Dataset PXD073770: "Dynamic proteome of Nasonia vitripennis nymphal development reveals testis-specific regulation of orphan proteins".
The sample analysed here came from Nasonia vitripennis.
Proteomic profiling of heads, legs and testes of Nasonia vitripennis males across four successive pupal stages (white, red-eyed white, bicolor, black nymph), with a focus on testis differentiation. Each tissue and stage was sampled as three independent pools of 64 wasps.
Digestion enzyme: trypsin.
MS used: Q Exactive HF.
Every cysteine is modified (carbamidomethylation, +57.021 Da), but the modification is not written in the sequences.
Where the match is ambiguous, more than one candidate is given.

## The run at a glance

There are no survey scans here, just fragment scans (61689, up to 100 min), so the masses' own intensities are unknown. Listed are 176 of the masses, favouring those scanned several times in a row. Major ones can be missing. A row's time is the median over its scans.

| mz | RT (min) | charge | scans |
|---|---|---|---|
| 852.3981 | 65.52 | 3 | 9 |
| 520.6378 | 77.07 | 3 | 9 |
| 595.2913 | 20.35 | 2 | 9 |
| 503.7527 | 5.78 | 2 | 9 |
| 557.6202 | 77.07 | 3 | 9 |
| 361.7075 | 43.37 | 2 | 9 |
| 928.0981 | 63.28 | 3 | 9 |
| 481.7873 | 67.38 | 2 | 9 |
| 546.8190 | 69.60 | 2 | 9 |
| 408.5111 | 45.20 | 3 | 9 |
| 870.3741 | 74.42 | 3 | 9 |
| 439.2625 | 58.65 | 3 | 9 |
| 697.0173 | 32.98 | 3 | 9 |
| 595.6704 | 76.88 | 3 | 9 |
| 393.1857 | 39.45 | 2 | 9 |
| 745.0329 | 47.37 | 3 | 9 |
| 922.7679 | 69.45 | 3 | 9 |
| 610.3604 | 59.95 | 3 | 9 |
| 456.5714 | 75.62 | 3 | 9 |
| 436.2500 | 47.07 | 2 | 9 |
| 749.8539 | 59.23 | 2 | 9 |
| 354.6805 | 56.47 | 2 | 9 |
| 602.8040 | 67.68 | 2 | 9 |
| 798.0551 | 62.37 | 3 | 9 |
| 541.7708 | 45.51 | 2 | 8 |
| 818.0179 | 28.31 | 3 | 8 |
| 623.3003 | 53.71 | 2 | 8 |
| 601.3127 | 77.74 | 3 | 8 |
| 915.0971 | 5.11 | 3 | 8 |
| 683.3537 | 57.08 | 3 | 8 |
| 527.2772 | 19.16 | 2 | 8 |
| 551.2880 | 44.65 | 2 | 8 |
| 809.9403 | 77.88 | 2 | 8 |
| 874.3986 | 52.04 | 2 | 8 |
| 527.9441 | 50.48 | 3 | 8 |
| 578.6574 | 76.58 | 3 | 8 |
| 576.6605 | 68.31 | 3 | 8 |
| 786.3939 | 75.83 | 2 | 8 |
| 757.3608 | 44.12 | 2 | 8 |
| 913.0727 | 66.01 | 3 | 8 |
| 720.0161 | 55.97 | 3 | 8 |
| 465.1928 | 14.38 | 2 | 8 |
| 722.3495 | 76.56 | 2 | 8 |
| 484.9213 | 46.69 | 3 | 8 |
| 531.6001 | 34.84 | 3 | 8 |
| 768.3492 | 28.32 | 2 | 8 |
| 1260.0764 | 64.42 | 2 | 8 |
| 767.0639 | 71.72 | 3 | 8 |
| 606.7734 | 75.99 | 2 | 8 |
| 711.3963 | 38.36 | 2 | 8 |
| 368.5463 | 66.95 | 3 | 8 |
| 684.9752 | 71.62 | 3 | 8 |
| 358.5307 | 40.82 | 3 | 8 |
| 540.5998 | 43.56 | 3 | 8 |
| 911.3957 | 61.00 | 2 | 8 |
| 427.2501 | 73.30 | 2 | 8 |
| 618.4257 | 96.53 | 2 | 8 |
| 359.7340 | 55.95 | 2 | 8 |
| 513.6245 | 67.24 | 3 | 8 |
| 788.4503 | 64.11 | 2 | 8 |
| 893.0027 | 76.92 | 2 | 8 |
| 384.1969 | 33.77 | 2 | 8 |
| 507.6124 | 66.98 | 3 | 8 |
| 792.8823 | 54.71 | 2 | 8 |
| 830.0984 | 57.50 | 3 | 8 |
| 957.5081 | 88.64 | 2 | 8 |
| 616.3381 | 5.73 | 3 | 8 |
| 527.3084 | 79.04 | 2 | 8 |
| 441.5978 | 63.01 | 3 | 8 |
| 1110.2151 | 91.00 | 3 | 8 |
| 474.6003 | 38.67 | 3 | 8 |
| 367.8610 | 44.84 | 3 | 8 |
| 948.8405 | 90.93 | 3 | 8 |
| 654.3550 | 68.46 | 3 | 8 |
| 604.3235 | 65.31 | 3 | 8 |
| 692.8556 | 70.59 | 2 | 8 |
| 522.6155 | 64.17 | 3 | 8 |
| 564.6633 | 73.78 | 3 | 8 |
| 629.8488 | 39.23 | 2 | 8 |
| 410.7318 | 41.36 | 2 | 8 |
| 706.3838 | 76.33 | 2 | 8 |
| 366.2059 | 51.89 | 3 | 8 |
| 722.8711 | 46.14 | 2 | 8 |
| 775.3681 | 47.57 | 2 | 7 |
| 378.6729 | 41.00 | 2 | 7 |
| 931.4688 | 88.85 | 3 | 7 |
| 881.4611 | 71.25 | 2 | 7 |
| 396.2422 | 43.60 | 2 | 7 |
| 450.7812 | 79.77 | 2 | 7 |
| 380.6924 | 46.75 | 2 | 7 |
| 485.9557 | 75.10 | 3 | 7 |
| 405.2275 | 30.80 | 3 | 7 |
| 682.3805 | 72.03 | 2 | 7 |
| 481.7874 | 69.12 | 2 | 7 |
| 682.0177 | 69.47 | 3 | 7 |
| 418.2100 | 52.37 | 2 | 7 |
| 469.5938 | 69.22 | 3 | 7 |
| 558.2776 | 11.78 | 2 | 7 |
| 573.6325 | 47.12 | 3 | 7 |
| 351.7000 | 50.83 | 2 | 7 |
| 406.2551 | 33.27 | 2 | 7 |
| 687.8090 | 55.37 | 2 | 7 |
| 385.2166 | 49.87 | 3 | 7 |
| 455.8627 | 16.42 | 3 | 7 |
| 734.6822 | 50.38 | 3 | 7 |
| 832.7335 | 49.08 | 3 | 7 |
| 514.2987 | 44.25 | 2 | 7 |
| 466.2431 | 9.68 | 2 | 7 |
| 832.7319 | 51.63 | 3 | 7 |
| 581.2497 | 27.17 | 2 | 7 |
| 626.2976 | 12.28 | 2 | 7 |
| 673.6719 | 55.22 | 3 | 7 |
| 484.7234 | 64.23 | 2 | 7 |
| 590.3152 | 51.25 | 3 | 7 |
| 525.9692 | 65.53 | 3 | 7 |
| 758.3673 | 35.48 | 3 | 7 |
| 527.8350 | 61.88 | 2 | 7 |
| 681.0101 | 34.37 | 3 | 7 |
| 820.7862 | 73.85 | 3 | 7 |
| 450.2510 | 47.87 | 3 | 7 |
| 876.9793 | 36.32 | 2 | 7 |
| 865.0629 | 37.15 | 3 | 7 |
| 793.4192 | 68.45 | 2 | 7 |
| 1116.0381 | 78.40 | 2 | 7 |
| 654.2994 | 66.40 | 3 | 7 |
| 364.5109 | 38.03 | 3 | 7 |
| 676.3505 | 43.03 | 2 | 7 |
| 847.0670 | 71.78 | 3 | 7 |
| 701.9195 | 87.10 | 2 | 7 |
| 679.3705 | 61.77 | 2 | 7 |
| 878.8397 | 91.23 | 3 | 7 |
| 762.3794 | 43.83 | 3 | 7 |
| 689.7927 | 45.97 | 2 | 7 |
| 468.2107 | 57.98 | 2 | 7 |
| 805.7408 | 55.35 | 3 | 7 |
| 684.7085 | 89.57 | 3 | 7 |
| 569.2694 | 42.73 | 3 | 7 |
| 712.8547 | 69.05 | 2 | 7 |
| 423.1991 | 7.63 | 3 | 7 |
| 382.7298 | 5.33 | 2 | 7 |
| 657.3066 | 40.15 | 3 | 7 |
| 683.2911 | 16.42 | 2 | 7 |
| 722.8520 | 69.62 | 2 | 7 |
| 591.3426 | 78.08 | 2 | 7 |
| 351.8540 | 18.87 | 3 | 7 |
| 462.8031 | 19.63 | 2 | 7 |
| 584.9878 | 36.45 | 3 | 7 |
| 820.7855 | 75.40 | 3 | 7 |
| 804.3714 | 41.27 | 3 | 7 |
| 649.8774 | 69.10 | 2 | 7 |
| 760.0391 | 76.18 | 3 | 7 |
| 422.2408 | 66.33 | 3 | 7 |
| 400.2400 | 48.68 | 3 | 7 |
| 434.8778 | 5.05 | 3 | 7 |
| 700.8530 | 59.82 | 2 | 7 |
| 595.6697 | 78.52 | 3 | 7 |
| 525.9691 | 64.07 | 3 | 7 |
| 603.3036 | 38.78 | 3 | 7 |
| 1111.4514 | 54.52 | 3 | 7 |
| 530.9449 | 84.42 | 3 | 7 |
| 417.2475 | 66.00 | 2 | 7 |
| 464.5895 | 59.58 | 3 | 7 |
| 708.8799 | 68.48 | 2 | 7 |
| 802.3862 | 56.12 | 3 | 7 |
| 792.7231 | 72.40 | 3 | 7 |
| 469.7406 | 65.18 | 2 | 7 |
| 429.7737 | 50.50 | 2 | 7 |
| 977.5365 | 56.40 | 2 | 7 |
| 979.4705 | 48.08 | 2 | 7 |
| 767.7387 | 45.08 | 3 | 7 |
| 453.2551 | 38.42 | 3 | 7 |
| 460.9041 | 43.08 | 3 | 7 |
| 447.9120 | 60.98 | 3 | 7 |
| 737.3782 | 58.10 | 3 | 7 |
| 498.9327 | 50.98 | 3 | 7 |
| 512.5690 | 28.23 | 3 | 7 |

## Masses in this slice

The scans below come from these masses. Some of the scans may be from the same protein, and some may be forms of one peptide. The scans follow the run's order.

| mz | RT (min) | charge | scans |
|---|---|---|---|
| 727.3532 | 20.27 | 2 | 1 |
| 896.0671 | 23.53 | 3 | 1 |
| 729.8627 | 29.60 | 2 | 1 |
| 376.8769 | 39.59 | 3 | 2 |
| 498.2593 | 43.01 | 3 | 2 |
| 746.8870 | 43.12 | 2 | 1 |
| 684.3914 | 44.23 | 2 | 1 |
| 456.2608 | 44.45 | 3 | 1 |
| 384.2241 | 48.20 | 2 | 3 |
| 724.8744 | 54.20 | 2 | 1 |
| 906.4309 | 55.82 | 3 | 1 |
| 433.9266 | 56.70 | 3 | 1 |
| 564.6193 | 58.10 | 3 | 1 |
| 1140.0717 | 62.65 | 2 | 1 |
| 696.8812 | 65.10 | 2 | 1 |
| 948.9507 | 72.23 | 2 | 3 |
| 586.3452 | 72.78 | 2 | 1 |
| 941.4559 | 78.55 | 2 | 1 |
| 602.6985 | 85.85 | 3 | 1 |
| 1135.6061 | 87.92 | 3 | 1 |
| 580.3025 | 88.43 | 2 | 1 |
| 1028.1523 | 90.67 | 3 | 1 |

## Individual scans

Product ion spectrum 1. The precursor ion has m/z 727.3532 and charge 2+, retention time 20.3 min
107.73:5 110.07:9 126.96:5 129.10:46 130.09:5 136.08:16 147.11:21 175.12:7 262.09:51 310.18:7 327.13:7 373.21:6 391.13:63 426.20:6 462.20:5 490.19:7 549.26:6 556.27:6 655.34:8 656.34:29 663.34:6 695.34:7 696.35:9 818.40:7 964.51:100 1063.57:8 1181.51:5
Peak assignments:
mz,ion
147.11,y1+ +K
310.18,y2+ +Y
964.51,y8+
1063.57,y9+ +V
262.09,b2+ +M(ox)N
391.13,b3+ +E
490.19,b4+ +V
129.10,y1-H2O+
130.09,y1-NH3+
327.13,b3-CH4SO+
426.20,b4-CH4SO+
462.20,a4+
556.27,PNSEK internal
655.34,PNSEKV internal
136.08,imm Y
Potential peptides:
1) M(ox)NEVPNSEKVYK, 90%
Protein: glutamate synthase (NADH) (A0A7M7QRP9)

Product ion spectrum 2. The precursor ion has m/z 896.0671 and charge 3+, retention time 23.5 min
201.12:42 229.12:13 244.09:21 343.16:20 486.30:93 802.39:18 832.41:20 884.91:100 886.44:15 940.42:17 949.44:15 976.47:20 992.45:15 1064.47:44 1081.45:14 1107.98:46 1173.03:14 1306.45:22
Peak assignments:
mz,ion
802.39,y8+
976.47,y10+ +SS
884.91,y18++
992.45,y20++ +SQ
1064.47,y22++ +GS
1107.98,y23++ +S
229.12,b2+ +DL
343.16,b3+ +N
940.42,y19-NH3++
201.12,a2+
244.09,NE internal
Potential peptides:
1) DLNESGSSQPAAAEESHSSPTQGANSK, 90%
Protein: Chromodomain-helicase-DNA-binding protein 7 (A0A7M7LTP9)

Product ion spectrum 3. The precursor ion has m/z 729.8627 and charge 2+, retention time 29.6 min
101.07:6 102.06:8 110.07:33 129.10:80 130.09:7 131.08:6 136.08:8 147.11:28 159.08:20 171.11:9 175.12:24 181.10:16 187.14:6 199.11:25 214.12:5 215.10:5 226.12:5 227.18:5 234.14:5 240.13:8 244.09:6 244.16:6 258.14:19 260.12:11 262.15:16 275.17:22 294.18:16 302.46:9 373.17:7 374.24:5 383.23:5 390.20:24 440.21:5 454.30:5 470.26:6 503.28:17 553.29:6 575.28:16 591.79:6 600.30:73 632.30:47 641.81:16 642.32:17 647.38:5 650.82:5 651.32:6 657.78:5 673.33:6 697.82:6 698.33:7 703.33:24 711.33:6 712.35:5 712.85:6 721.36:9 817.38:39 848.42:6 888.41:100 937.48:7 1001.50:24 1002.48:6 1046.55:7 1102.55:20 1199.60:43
Peak assignments:
mz,ion
175.12,y1+ +R
262.15,y2+ +S
575.28,y5+ +PSE
632.30,y6+ +G
703.33,y7+ +A
817.38,y8+ +N
888.41,y9+ +A
1001.50,y10+ +I
1102.55,y11+ +T
1199.60,y12+ +P
600.30,y12++
650.82,y13++ +T
159.08,b2+ +SA
260.12,b3+ +T
591.79,y12-NH3++
641.81,y13-H2O++
440.21,b5-H2O+
553.29,b6-H2O+
131.08,a2+
171.11,TP-CO internal
181.10,TP-H2O internal
199.11,TP internal
226.12,AGP internal
383.23,PTIA internal
102.06,imm E
642.32,y13-H2O++ iso1
651.32,y13++ iso1
Potential peptides:
1) SATPTIANAGPSESR, 99%
Protein: Transcription initiation factor IIF subunit alpha (100123514, A0A7M7G8J1)

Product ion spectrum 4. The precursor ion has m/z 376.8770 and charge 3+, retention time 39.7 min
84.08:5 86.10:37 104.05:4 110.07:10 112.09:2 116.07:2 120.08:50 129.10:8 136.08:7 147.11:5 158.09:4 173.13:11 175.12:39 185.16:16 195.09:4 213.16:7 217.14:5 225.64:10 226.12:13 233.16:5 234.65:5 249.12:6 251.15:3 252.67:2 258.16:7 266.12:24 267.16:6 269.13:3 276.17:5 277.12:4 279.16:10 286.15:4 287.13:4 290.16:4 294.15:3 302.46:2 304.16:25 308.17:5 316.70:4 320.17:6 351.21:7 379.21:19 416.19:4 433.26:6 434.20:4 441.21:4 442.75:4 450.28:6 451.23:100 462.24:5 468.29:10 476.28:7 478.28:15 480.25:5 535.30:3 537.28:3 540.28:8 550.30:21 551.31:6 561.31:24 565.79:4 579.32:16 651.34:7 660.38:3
Peak assignments:
mz,ion
175.12,y1+ +R
304.16,y2+ +E
451.23,y3+ +F
226.12,y3++
550.30,y4+ +V
651.34,y5+ +T
266.12,b3+ +AGH
379.21,b4+ +L
478.28,b5+ +V
579.32,b6+ +T
290.16,b6++
158.09,y1-NH3+
286.15,y2-H2O+
287.13,y2-NH3+
434.20,y3-NH3+
561.31,b6-H2O+
660.38,b7-H2O+
351.21,a4+
450.28,a5+
185.16,LV-CO internal
195.09,GH internal
213.16,LV internal
249.12,FE-CO internal
251.15,HL internal
277.12,FE internal
308.17,GHL internal
86.10,imm L/I
110.07,imm H
112.09,imm R-NH3
120.08,imm F
Potential peptides:
1) AGHLVTVFER, 99%
Protein: glutamate synthase (NADH) (A0A7M7QRP9)

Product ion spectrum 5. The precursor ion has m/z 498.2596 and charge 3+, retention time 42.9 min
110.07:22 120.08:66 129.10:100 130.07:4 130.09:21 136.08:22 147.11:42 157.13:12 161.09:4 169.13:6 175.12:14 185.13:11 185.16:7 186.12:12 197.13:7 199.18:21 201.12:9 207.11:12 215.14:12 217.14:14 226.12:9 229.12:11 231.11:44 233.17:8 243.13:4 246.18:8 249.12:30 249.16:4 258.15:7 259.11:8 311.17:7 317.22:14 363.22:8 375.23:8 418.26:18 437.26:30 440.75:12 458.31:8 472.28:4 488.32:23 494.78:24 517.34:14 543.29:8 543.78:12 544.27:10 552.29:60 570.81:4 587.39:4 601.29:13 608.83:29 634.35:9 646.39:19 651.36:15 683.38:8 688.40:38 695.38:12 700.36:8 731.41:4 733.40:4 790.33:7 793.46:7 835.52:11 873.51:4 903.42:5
Peak assignments:
mz,ion
147.11,y1+ +K
317.22,y3+ +GI
418.26,y4+ +T
688.40,y7+ +GNV
873.51,y9+ +GK
437.26,y9++
494.78,y10++ +D
552.29,y11++ +D
608.83,y12++ +L
129.10,y1-H2O+
130.09,y1-NH3+
201.12,y4-NH3++
543.29,y11-H2O++
543.78,y11-NH3++
259.11,b2-H2O+
249.12,a2+
186.12,GK internal
229.12,LD internal
258.15,VTG internal
120.08,imm F
Potential peptides:
1) EFLDDGKGNVTGIK, 99%
Protein: glutamate synthase (NADH) (A0A7M7QRP9)

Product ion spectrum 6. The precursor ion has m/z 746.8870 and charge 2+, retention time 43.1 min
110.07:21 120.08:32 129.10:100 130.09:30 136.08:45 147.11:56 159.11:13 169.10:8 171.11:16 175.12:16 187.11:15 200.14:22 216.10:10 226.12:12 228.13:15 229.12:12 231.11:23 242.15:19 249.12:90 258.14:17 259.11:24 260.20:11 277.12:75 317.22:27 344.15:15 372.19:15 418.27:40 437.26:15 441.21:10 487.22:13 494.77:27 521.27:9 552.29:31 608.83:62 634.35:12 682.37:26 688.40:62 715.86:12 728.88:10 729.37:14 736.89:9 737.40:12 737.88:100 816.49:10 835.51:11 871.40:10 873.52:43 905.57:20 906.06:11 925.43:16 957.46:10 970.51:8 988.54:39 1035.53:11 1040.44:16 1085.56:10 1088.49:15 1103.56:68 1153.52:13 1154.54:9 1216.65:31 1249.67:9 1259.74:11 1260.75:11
The same neutral mass as scan 5, in a different charge state and at about the same time. Shared peaks include that scan's y3+, y4+, y7+, y9+, y9++, y10++, y11++ and y12++.
Peak assignments:
mz,ion
147.11,y1+ +K
260.20,y2+ +I
317.22,y3+ +G
418.27,y4+ +T
688.40,y7+ +GNV
816.49,y8+ +K
873.52,y9+ +G
437.26,y9++
988.54,y10+ +D
494.77,y10++
1103.56,y11+ +D
552.29,y11++
1216.65,y12+ +L
608.83,y12++
682.37,y13++ +F
277.12,b2+ +EF
129.10,y1-H2O+
130.09,y1-NH3+
1085.56,y11-H2O+
259.11,b2-H2O+
372.19,b3-H2O+
487.22,b4-H2O+
249.12,a2+
737.88,precursor-H2O++
171.11,GI internal
229.12,LD internal
258.14,VTG internal
344.15,LDD internal
120.08,imm F
Potential peptides:
1) EFLDDGKGNVTGIK, 99%
Protein: glutamate synthase (NADH) (A0A7M7QRP9)

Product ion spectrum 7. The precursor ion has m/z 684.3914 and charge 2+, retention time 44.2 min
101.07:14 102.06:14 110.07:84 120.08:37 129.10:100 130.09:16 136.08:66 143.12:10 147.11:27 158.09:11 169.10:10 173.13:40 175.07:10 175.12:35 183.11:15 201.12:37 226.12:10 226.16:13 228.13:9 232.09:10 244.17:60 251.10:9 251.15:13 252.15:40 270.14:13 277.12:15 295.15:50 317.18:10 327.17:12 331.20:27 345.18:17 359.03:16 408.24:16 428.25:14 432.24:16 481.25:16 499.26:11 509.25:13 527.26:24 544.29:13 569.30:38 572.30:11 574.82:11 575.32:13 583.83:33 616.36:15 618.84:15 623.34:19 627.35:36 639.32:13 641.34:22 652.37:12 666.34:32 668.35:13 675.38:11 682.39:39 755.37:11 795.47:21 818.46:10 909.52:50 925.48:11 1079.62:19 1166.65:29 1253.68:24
Peak assignments:
mz,ion
147.11,y1+ +K
244.17,y2+ +P
331.20,y3+ +S
432.24,y4+ +T
569.30,y5+ +H
682.39,y6+ +L
795.47,y7+ +L
909.52,y8+ +N
1079.62,y10+ +GL
1166.65,y11+ +S
583.83,y11++
1253.68,y12+ +S
627.35,y12++
201.12,b2+ +IS
345.18,b4+ +SG
572.30,b6+ +LN
129.10,y1-H2O+
130.09,y1-NH3+
226.16,y2-H2O+
574.82,y11-H2O++
575.32,y11-NH3++
618.84,y12-NH3++
183.11,b2-H2O+
270.14,b3-H2O+
327.17,b4-H2O+
173.13,a2+
317.18,a4+
675.38,precursor-NH3++
175.07,SS internal
228.13,LN internal
232.09,SSG internal
251.15,LH internal
110.07,imm H
Potential peptides:
1) ISSGLNLLHTSPK selected as M+1, 99%
Protein: Acidic leucine-rich nuclear phosphoprotein 32 family member A (A0A7M7QKJ5)

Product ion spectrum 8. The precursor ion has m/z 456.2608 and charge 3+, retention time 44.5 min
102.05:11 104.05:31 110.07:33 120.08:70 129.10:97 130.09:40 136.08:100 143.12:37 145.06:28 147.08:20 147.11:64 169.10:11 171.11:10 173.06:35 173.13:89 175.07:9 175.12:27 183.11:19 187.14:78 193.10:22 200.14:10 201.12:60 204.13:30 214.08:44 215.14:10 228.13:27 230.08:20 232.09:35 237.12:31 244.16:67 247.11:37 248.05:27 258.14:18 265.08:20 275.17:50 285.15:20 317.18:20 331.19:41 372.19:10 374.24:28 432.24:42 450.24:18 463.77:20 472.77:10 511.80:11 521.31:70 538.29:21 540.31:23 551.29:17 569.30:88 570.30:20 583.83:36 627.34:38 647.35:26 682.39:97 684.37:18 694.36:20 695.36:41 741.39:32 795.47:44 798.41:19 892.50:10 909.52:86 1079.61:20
Peak assignments:
mz,ion
147.11,y1+ +K
244.16,y2+ +P
331.19,y3+ +S
432.24,y4+ +T
569.30,y5+ +H
285.15,y5++
682.39,y6+ +L
795.47,y7+ +L
909.52,y8+ +N
511.80,y9++ +L
1079.61,y10+ +G
540.31,y10++
583.83,y11++ +S
627.34,y12++ +S
201.12,b2+ +IS
129.10,y1-H2O+
130.09,y1-NH3+
551.29,y5-H2O+
892.50,y8-NH3+
183.11,b2-H2O+
173.13,a2+
143.12,GL-CO internal
145.06,SG internal
147.08,SS-CO internal
171.11,GL internal
175.07,SS internal
200.14,LN-CO internal
214.08,SSG-H2O internal
228.13,LN internal
232.09,SSG internal
258.14,SGL internal
372.19,SGLN internal
110.07,imm H
Potential peptides:
1) ISSGLNLLHTSPK, 99%
Protein: Acidic leucine-rich nuclear phosphoprotein 32 family member A (A0A7M7QKJ5)

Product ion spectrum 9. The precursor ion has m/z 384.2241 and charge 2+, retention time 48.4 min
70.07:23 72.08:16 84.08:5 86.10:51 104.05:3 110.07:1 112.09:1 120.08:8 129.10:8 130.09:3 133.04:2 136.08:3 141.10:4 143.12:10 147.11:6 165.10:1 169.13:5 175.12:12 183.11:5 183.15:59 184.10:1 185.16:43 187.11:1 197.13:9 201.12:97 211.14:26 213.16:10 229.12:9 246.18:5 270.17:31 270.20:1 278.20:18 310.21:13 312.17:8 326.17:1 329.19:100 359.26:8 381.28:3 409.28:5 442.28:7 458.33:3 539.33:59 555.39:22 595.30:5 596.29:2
Peak assignments:
mz,ion
175.12,y1+ +R
329.19,y3+ +PG
442.28,y4+ +I
539.33,y5+ +P
270.17,y5++
229.12,b2+ +DL
326.17,b3+ +P
312.17,y3-NH3+
201.12,a2+
183.15,LP-CO internal
211.14,LP internal
70.07,imm P
86.10,imm L/I
112.09,imm R-NH3
Potential peptides:
1) DLPIPGR, 95%
Protein: glutamate synthase (NADH) (A0A7M7QRP9)
Likely co-fragmented peptide: LVPVLVK [z=2] - y1+ 147.11, b2+ 213.16, y2+ 246.18, b3+ 310.21, y3+ 359.26, b4+ 409.28, y4+ 458.33, y5+ 555.39

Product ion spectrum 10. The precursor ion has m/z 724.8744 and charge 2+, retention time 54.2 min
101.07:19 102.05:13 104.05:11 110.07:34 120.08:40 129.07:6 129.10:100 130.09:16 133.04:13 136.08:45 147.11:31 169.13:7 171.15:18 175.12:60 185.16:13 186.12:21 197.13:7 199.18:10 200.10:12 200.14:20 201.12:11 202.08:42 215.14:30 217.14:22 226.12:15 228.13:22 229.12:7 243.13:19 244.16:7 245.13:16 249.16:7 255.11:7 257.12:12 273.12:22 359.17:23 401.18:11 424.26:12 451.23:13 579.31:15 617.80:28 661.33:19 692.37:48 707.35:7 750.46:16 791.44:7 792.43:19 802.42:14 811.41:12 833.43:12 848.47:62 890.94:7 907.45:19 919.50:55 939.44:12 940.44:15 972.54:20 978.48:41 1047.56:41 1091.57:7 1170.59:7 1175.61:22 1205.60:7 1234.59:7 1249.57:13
Peak assignments:
mz,ion
175.12,y1+ +R
451.23,y3+ +FE
692.37,y6+ +GAI
791.44,y7+ +V
848.47,y8+ +G
919.50,y9+ +A
1047.56,y10+ +Q
1175.61,y11+ +Q
202.08,b2+ +NS
273.12,b3+ +A
401.18,b4+ +Q
579.31,y11-H2O++
255.11,b3-H2O+
228.13,AGV internal
257.12,QAG internal
101.07,imm Q
102.05,imm E
120.08,imm F
Potential peptides:
1) NSAQQAGVGAIFER selected as M+1, 99%
Protein: Nuclear receptor subfamily 2 group B member 4 (100118473, A0A7M7LJN2)

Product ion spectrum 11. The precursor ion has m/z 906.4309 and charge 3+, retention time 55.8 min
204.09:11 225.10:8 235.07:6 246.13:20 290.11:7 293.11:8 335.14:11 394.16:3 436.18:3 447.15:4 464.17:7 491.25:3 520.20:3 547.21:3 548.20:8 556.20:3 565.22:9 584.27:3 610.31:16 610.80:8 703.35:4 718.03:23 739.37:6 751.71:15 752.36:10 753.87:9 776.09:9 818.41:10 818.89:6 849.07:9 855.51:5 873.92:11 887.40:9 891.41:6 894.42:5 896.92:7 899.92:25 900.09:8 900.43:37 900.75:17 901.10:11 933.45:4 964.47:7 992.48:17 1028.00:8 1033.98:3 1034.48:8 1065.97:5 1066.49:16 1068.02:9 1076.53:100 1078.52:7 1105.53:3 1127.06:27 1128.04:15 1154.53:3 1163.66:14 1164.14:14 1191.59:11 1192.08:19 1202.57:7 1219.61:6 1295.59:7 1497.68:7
Peak assignments:
mz,ion
491.25,y3+ +CRR
246.13,y3++
1219.61,y11+
610.31,y11++
703.35,y13++ +SV
753.87,y14++ +T
818.41,y15++ +E
899.92,y16++ +Y
992.48,y18++ +GK
1028.00,y19++ +A
1076.53,y20++ +P
1127.06,y21++ +T
1191.59,y22++ +E
849.07,y23+++ +Y
335.14,b3+ +GNY
464.17,b4+ +E
565.22,b5+ +T
1497.68,b14+
1105.53,y10-NH3+
1202.57,y11-NH3+
891.41,y16-NH3++
1068.02,y20-NH3++
447.15,b4-NH3+
547.21,b5-H2O+
548.20,b5-NH3+
873.92,b17-H2O++
436.18,a4+
900.09,precursor-H2O+++
900.43,precursor-NH3+++
293.11,YE internal
394.16,YET internal
Potential peptides:
1) GNYETPAGKYETSVPGIFAAGDCRR selected as M+1, 90%
Protein: glutamate synthase (NADH) (A0A7M7QRP9)

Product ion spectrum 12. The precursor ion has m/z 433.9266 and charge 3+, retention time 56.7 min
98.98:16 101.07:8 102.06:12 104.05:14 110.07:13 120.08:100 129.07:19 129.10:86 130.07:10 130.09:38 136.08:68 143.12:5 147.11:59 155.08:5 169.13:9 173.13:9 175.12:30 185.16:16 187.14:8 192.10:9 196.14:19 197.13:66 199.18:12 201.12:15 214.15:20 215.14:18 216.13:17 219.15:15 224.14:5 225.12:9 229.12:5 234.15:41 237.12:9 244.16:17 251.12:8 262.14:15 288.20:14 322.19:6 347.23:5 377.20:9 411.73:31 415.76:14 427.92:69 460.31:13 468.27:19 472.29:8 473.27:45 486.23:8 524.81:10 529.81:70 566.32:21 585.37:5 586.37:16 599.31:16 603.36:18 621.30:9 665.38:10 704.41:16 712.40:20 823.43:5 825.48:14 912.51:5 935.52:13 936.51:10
Peak assignments:
mz,ion
147.11,y1+ +K
234.15,y2+ +S
347.23,y3+ +L
460.31,y4+ +L
415.76,y7++ +RVD
473.27,y8++ +D
529.81,y9++ +L
586.37,y10++ +I
129.10,y1-H2O+
130.09,y1-NH3+
216.13,y2-H2O+
224.14,b2-H2O+
225.12,b2-NH3+
823.43,b7-NH3+
411.73,b7-H2O++
935.52,b8-H2O+
936.51,b8-NH3+
468.27,b8-H2O++
524.81,b9-H2O++
101.07,a1+
214.15,a2+
427.92,precursor-H2O+++
486.23,DRVD internal
Potential peptides:
1) QILDRVDLLSK, 99%
Protein: Chromodomain-helicase-DNA-binding protein 7 (A0A7M7LTP9)

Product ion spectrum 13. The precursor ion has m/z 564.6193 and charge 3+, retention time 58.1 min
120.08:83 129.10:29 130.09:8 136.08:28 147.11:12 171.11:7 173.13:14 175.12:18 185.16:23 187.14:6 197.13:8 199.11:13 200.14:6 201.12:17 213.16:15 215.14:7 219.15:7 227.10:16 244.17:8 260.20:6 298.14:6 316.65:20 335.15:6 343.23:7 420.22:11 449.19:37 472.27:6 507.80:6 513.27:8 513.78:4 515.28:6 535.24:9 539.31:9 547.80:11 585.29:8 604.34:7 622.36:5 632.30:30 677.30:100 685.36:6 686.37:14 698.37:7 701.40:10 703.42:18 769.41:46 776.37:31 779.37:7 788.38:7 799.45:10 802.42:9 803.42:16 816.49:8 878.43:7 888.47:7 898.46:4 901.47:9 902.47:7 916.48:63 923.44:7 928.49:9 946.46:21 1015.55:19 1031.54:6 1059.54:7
Peak assignments:
mz,ion
175.12,y1+ +R
335.15,y2+ +C
449.19,y3+ +N
677.30,y5+ +LD
776.37,y6+ +V
923.44,y7+ +F
539.31,b5+
769.41,b7+ +TE
916.48,b8+ +F
1015.55,b9+ +V
622.36,b6-H2O+
898.46,b8-H2O+
185.16,VL-CO internal
187.14,IT-CO internal
197.13,IT-H2O internal
213.16,VL internal
215.14,IT internal
298.14,PAE internal
120.08,imm F
Potential peptides:
1) KPAEITEFVLDNCR, 99%
Protein: Acidic leucine-rich nuclear phosphoprotein 32 family member A (A0A7M7QKJ5)

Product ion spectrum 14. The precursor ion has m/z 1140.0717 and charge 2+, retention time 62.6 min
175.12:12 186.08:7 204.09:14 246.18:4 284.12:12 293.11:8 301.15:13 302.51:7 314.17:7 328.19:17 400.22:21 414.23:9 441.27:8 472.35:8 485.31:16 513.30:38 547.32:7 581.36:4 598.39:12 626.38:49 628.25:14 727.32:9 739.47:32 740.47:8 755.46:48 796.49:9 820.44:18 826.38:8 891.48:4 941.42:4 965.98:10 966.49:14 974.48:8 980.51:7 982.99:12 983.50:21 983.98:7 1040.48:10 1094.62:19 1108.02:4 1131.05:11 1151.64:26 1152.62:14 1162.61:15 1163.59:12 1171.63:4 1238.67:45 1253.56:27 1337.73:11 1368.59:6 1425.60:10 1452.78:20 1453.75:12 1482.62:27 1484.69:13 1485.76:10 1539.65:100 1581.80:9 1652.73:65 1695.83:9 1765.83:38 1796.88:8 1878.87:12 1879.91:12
Peak assignments:
mz,ion
175.12,y1+ +R
547.32,y5+
820.44,y7+ +CI
1253.56,y11+
1368.59,y12+ +D
1425.60,y13+ +G
1482.62,y14+ +G
1539.65,y15+ +G
1652.73,y16+ +I
1765.83,y17+ +I
1878.87,y18+ +I
301.15,b3+ +GKD
400.22,b4+ +V
513.30,b5+ +I
626.38,b6+ +I
739.47,b7+ +I
796.49,b8+ +G
284.12,b3-NH3+
485.31,a5+
598.39,a6+
1131.05,precursor-NH3++
328.19,DVI internal
441.27,DVII internal
Potential peptides:
1) GKDVIIIGGGDTGCDCIATSLR selected as M+1, 99%
Protein: glutamate synthase (NADH) (A0A7M7QRP9)

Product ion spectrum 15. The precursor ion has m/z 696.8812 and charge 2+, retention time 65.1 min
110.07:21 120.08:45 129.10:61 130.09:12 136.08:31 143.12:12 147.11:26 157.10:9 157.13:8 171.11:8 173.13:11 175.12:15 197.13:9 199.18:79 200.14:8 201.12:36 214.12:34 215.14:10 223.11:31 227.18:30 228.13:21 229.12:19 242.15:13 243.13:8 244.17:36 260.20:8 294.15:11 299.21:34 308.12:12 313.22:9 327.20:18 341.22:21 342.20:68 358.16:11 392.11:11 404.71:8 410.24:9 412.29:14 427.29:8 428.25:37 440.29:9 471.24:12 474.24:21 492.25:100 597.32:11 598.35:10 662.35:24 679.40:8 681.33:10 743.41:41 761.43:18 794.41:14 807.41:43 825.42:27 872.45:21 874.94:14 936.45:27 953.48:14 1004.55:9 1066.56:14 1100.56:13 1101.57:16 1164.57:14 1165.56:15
Peak assignments:
mz,ion
147.11,y1+ +K
294.15,y2+ +M(ox)
492.25,y4+ +PT
662.35,y6+ +GI
825.42,y7+ +Y
953.48,y8+ +Q
1066.56,y9+ +L
157.10,b2+ +VG
214.12,b3+ +G
327.20,b4+ +L
440.29,b5+ +L
130.09,y1-NH3+
428.25,y4-CH4SO+
474.24,y4-H2O+
598.35,y6-CH4SO+
807.41,y7-H2O+
936.45,y8-NH3+
129.10,a2+
299.21,a4+
412.29,a5+
228.13,GGL internal
341.22,GGLL internal
136.08,imm Y
Potential peptides:
1) VGGLLQYGIPTM(ox)K, 99%
Protein: glutamate synthase (NADH) (A0A7M7QRP9)

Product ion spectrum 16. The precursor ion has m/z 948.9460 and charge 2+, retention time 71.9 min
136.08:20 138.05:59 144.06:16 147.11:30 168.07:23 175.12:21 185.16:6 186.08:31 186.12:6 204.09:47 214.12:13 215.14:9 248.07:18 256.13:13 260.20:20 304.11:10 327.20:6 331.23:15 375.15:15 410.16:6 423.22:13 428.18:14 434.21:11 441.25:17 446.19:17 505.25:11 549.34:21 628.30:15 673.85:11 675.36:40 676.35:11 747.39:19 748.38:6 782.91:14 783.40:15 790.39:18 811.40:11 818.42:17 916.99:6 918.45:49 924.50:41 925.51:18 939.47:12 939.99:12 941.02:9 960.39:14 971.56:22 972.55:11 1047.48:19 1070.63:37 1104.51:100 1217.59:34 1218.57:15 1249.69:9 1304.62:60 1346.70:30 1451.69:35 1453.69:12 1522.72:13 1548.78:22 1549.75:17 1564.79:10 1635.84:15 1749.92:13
Peak assignments:
mz,ion
175.12,y1+ +R
434.21,y3+ +CV
505.25,y4+ +A
675.36,y6+ +GL
790.39,y7+ +D
918.45,y9+ +GA
1047.48,y10+ +E
1104.51,y11+ +G
1217.59,y12+ +L
1304.62,y13+ +S
1451.69,y14+ +F
1522.72,y15+ +A
304.11,b3+ +STD
375.15,b4+ +A
446.19,b5+ +A
428.18,b5-H2O+
Potential peptides:
1) STDAAFSLGEGADGLACVR, 99%
Protein: Pyridoxal-dependent decarboxylase domain-containing protein 1 (A0A7M7LNL0)

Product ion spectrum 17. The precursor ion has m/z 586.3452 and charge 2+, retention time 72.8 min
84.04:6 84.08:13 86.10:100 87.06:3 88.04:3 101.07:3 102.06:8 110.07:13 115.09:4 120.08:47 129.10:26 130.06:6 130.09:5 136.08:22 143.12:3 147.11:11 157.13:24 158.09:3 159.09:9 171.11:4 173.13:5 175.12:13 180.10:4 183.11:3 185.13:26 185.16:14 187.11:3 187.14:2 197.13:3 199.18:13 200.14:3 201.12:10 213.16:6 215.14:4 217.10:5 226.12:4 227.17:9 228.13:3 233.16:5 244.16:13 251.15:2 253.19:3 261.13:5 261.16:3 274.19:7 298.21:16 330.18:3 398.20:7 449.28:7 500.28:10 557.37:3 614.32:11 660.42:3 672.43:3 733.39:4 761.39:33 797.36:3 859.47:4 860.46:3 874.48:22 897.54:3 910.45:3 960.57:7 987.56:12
Peak assignments:
mz,ion
175.12,y1+ +R
274.19,y2+ +V
500.28,y4+ +PE
614.32,y5+ +N
761.39,y6+ +F
874.48,y7+ +L
987.56,y8+ +I
185.13,b2+ +AI
298.21,b3+ +I
158.09,y1-NH3+
157.13,a2+
199.18,II-CO internal
227.17,II internal
233.16,LF-CO internal
261.16,LF internal
84.04,imm E-H2O
86.10,imm L/I
87.06,imm N
102.06,imm E
120.08,imm F
Potential peptides:
1) AIILFNPEVR, 99%
Protein: Nuclear receptor subfamily 2 group B member 4 (100118473, A0A7M7LJN2)

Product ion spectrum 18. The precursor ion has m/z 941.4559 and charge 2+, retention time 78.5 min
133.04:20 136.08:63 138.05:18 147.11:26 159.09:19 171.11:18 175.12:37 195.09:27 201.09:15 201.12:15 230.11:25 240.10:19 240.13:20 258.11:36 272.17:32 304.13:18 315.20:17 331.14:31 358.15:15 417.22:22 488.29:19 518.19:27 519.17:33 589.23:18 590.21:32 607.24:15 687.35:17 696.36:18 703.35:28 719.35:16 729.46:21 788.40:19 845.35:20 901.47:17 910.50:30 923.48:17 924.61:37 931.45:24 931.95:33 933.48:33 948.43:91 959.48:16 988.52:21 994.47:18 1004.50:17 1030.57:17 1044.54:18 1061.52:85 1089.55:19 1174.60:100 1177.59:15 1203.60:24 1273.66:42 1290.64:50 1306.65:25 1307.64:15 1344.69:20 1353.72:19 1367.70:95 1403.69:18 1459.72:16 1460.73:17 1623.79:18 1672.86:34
Peak assignments:
mz,ion
175.12,y1+ +R
272.17,y2+ +P
687.35,y6+
788.40,y7+ +T
948.43,y8+ +C
1061.52,y9+ +I
1174.60,y10+ +L
1273.66,y11+ +V
1344.69,y12+ +A
1459.72,y13+ +D
258.11,b2+ +QE
607.24,b5+ +YDA
240.10,b2-H2O+
518.19,b4-H2O+
519.17,b4-NH3+
589.23,b5-H2O+
590.21,b5-NH3+
230.11,a2+
931.45,precursor-H2O++
931.95,precursor-NH3++
171.11,AV internal
133.04,imm C(cam)
136.08,imm Y
159.09,imm W
Potential peptides:
1) QEYDAVLICTGATWPR selected as M+2, 99%
Protein: glutamate synthase (NADH) (A0A7M7QRP9)

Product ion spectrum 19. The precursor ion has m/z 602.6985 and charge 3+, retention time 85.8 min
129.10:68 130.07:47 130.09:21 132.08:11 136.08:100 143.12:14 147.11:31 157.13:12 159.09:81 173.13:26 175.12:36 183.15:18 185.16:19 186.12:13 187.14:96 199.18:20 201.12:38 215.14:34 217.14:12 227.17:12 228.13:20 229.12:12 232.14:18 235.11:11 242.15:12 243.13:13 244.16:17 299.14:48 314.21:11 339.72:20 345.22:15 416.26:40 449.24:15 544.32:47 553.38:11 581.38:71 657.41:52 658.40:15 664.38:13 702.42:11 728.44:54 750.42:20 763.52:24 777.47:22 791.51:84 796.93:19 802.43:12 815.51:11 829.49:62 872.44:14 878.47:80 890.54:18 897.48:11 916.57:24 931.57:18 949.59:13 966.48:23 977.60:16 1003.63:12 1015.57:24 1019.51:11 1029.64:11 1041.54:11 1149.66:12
Peak assignments:
mz,ion
175.12,y1+ +R
232.14,y2+ +G
345.22,y3+ +L
416.26,y4+ +A
544.32,y5+ +Q
657.41,y6+ +L
728.44,y7+ +A
829.49,y8+ +T
1015.57,y9+ +W
581.38,b5+
339.72,b6++ +P
791.51,b7+ +L
977.60,b8+ +W
553.38,a5+
763.52,a7+
242.15,ALG internal
159.09,imm W
Potential peptides:
1) RLPTLPLWTALQALGR, 99%
Protein: Pyridoxal-dependent decarboxylase domain-containing protein 1 (A0A7M7LNL0)
Likely co-fragmented peptide: SLLLLNYLVR [z=2] - b2+ 201.12, b3+ 314.21, y5+ 664.38, y6+ 777.47, y7+ 890.54, y8+ 1003.63, b9+ 1029.64

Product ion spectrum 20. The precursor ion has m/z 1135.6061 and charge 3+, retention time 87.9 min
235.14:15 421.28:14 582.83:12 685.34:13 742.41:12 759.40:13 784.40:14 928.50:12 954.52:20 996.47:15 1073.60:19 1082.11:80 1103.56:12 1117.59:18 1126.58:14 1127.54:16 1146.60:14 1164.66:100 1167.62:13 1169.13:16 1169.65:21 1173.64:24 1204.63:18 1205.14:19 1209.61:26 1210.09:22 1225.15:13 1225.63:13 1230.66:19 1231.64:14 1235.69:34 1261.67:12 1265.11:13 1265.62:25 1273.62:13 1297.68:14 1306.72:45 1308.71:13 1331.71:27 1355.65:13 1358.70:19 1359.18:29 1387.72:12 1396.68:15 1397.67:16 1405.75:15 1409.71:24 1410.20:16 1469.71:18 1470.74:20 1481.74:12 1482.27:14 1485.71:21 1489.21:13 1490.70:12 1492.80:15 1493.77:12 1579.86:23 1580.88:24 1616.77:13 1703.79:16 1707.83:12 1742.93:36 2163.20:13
Peak assignments:
mz,ion
685.34,y5+
784.40,y6+ +V
954.52,y8+ +GL
1164.66,y10+ +PL
582.83,y10++
1235.69,y11+ +A
1306.72,y12+ +A
1492.80,y14+ +SV
1579.86,y15+ +S
1742.93,y16+ +Y
928.50,y17++ +I
2163.20,y20+ +PPL
1082.11,y20++
1169.13,y22++ +SS
996.47,b9+
1073.60,y20-NH3++
235.14,a2+
421.28,PPLI internal
1580.88,y15+ iso1
Potential peptides:
1) YVDEGFTALASSPPLIYSSVAAPLGLVQHLCK selected as M+1, 90%
Protein: Pyridoxal-dependent decarboxylase domain-containing protein 1 (A0A7M7LNL0)

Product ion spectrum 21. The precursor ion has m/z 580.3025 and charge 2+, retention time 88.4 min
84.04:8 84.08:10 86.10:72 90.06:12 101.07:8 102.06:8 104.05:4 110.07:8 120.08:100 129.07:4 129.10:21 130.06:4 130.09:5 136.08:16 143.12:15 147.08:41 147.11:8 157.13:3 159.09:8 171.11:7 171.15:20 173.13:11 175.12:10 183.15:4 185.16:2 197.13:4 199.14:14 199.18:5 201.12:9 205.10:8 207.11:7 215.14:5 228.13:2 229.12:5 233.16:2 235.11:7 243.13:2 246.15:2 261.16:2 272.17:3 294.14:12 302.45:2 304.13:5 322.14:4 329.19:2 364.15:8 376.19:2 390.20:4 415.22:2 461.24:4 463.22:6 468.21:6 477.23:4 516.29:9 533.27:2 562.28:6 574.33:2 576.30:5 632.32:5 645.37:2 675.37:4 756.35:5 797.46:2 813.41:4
Peak assignments: none made
Potential peptides: unassigned

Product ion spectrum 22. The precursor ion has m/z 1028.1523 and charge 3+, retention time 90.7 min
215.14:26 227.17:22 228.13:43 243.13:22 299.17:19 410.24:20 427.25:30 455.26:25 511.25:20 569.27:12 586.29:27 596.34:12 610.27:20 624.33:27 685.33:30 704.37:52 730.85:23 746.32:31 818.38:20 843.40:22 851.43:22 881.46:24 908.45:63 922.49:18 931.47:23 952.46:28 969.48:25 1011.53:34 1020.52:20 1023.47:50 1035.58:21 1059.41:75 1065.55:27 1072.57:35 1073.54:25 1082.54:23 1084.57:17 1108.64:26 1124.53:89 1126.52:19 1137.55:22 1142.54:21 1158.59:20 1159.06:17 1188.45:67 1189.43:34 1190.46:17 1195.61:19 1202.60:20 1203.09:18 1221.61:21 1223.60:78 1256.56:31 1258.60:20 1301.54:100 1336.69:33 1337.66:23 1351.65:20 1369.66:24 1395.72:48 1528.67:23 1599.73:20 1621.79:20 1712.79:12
Peak assignments: none made
Potential peptides: unknown

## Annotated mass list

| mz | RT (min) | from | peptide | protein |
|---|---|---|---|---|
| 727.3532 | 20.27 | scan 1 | M(ox)NEVPNSEKVYK | glutamate synthase (NADH) (A0A7M7QRP9) |
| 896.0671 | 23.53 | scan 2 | DLNESGSSQPAAAEESHSSPTQGANSK | Chromodomain-helicase-DNA-binding protein 7 (A0A7M7LTP9) |
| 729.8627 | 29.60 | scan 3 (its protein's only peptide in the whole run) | SATPTIANAGPSESR | Transcription initiation factor IIF subunit alpha (A0A7M7G8J1) (rests on one peptide) |
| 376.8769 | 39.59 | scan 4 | AGHLVTVFER | glutamate synthase (NADH) (A0A7M7QRP9) |
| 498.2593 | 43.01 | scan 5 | EFLDDGKGNVTGIK | glutamate synthase (NADH) (A0A7M7QRP9) |
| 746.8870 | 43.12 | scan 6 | EFLDDGKGNVTGIK | glutamate synthase (NADH) (A0A7M7QRP9) |
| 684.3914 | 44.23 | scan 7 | ISSGLNLLHTSPK selected as M+1 | Acidic leucine-rich nuclear phosphoprotein 32 family member A (A0A7M7QKJ5) |
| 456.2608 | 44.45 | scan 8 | ISSGLNLLHTSPK | Acidic leucine-rich nuclear phosphoprotein 32 family member A (A0A7M7QKJ5) |
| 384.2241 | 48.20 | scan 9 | DLPIPGR | glutamate synthase (NADH) (A0A7M7QRP9) |
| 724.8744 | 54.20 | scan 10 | NSAQQAGVGAIFER selected as M+1 | Nuclear receptor subfamily 2 group B member 4 (A0A7M7LJN2) |
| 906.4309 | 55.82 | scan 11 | GNYETPAGKYETSVPGIFAAGDCRR selected as M+1 | glutamate synthase (NADH) (A0A7M7QRP9) |
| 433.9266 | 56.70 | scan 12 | QILDRVDLLSK | Chromodomain-helicase-DNA-binding protein 7 (A0A7M7LTP9) |
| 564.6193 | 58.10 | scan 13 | KPAEITEFVLDNCR | Acidic leucine-rich nuclear phosphoprotein 32 family member A (A0A7M7QKJ5) |
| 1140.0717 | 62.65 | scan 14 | GKDVIIIGGGDTGCDCIATSLR selected as M+1 | glutamate synthase (NADH) (A0A7M7QRP9) |
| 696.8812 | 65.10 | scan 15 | VGGLLQYGIPTM(ox)K | glutamate synthase (NADH) (A0A7M7QRP9) |
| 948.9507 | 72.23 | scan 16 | STDAAFSLGEGADGLACVR | Pyridoxal-dependent decarboxylase domain-containing protein 1 (A0A7M7LNL0) |
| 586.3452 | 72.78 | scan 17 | AIILFNPEVR | Nuclear receptor subfamily 2 group B member 4 (A0A7M7LJN2) |
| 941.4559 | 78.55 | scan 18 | QEYDAVLICTGATWPR selected as M+2 | glutamate synthase (NADH) (A0A7M7QRP9) |
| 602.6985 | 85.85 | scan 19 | RLPTLPLWTALQALGR | Pyridoxal-dependent decarboxylase domain-containing protein 1 (A0A7M7LNL0) |
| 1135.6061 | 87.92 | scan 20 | YVDEGFTALASSPPLIYSSVAAPLGLVQHLCK selected as M+1 | Pyridoxal-dependent decarboxylase domain-containing protein 1 (A0A7M7LNL0) |
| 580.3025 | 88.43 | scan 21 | unknown | - |
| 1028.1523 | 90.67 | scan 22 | unknown | - |

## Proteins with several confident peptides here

- Scans 1, 4, 5, 6, 9, 11, 14, 15 and 18: 8 peptides of glutamate synthase (NADH) (A0A7M7QRP9). These scans cover residues 1742-1751, 1755-1767, 1804-1826, 1860-1881, 1939-1952, 1968-1979 and 2008-2032 of its 2075 residues.
- Scans 2 and 12: 2 peptides of Chromodomain-helicase-DNA-binding protein 7 (A0A7M7LTP9). These scans cover residues 3130-3140 and 4751-4777 of its 4857 residues.
- Scans 7, 8 and 13: 2 peptides of Acidic leucine-rich nuclear phosphoprotein 32 family member A (A0A7M7QKJ5). These scans cover residues 22-35 and 81-93 of its 269 residues.
- Scans 10 and 17: 2 peptides of Nuclear receptor subfamily 2 group B member 4 (100118473, A0A7M7LJN2). These scans cover residues 288-301 and 325-334 of its 414 residues.
- Scans 16, 19 and 20: 3 peptides of Pyridoxal-dependent decarboxylase domain-containing protein 1 (A0A7M7LNL0). These scans cover residues 199-230, 383-398 and 612-630 of its 817 residues.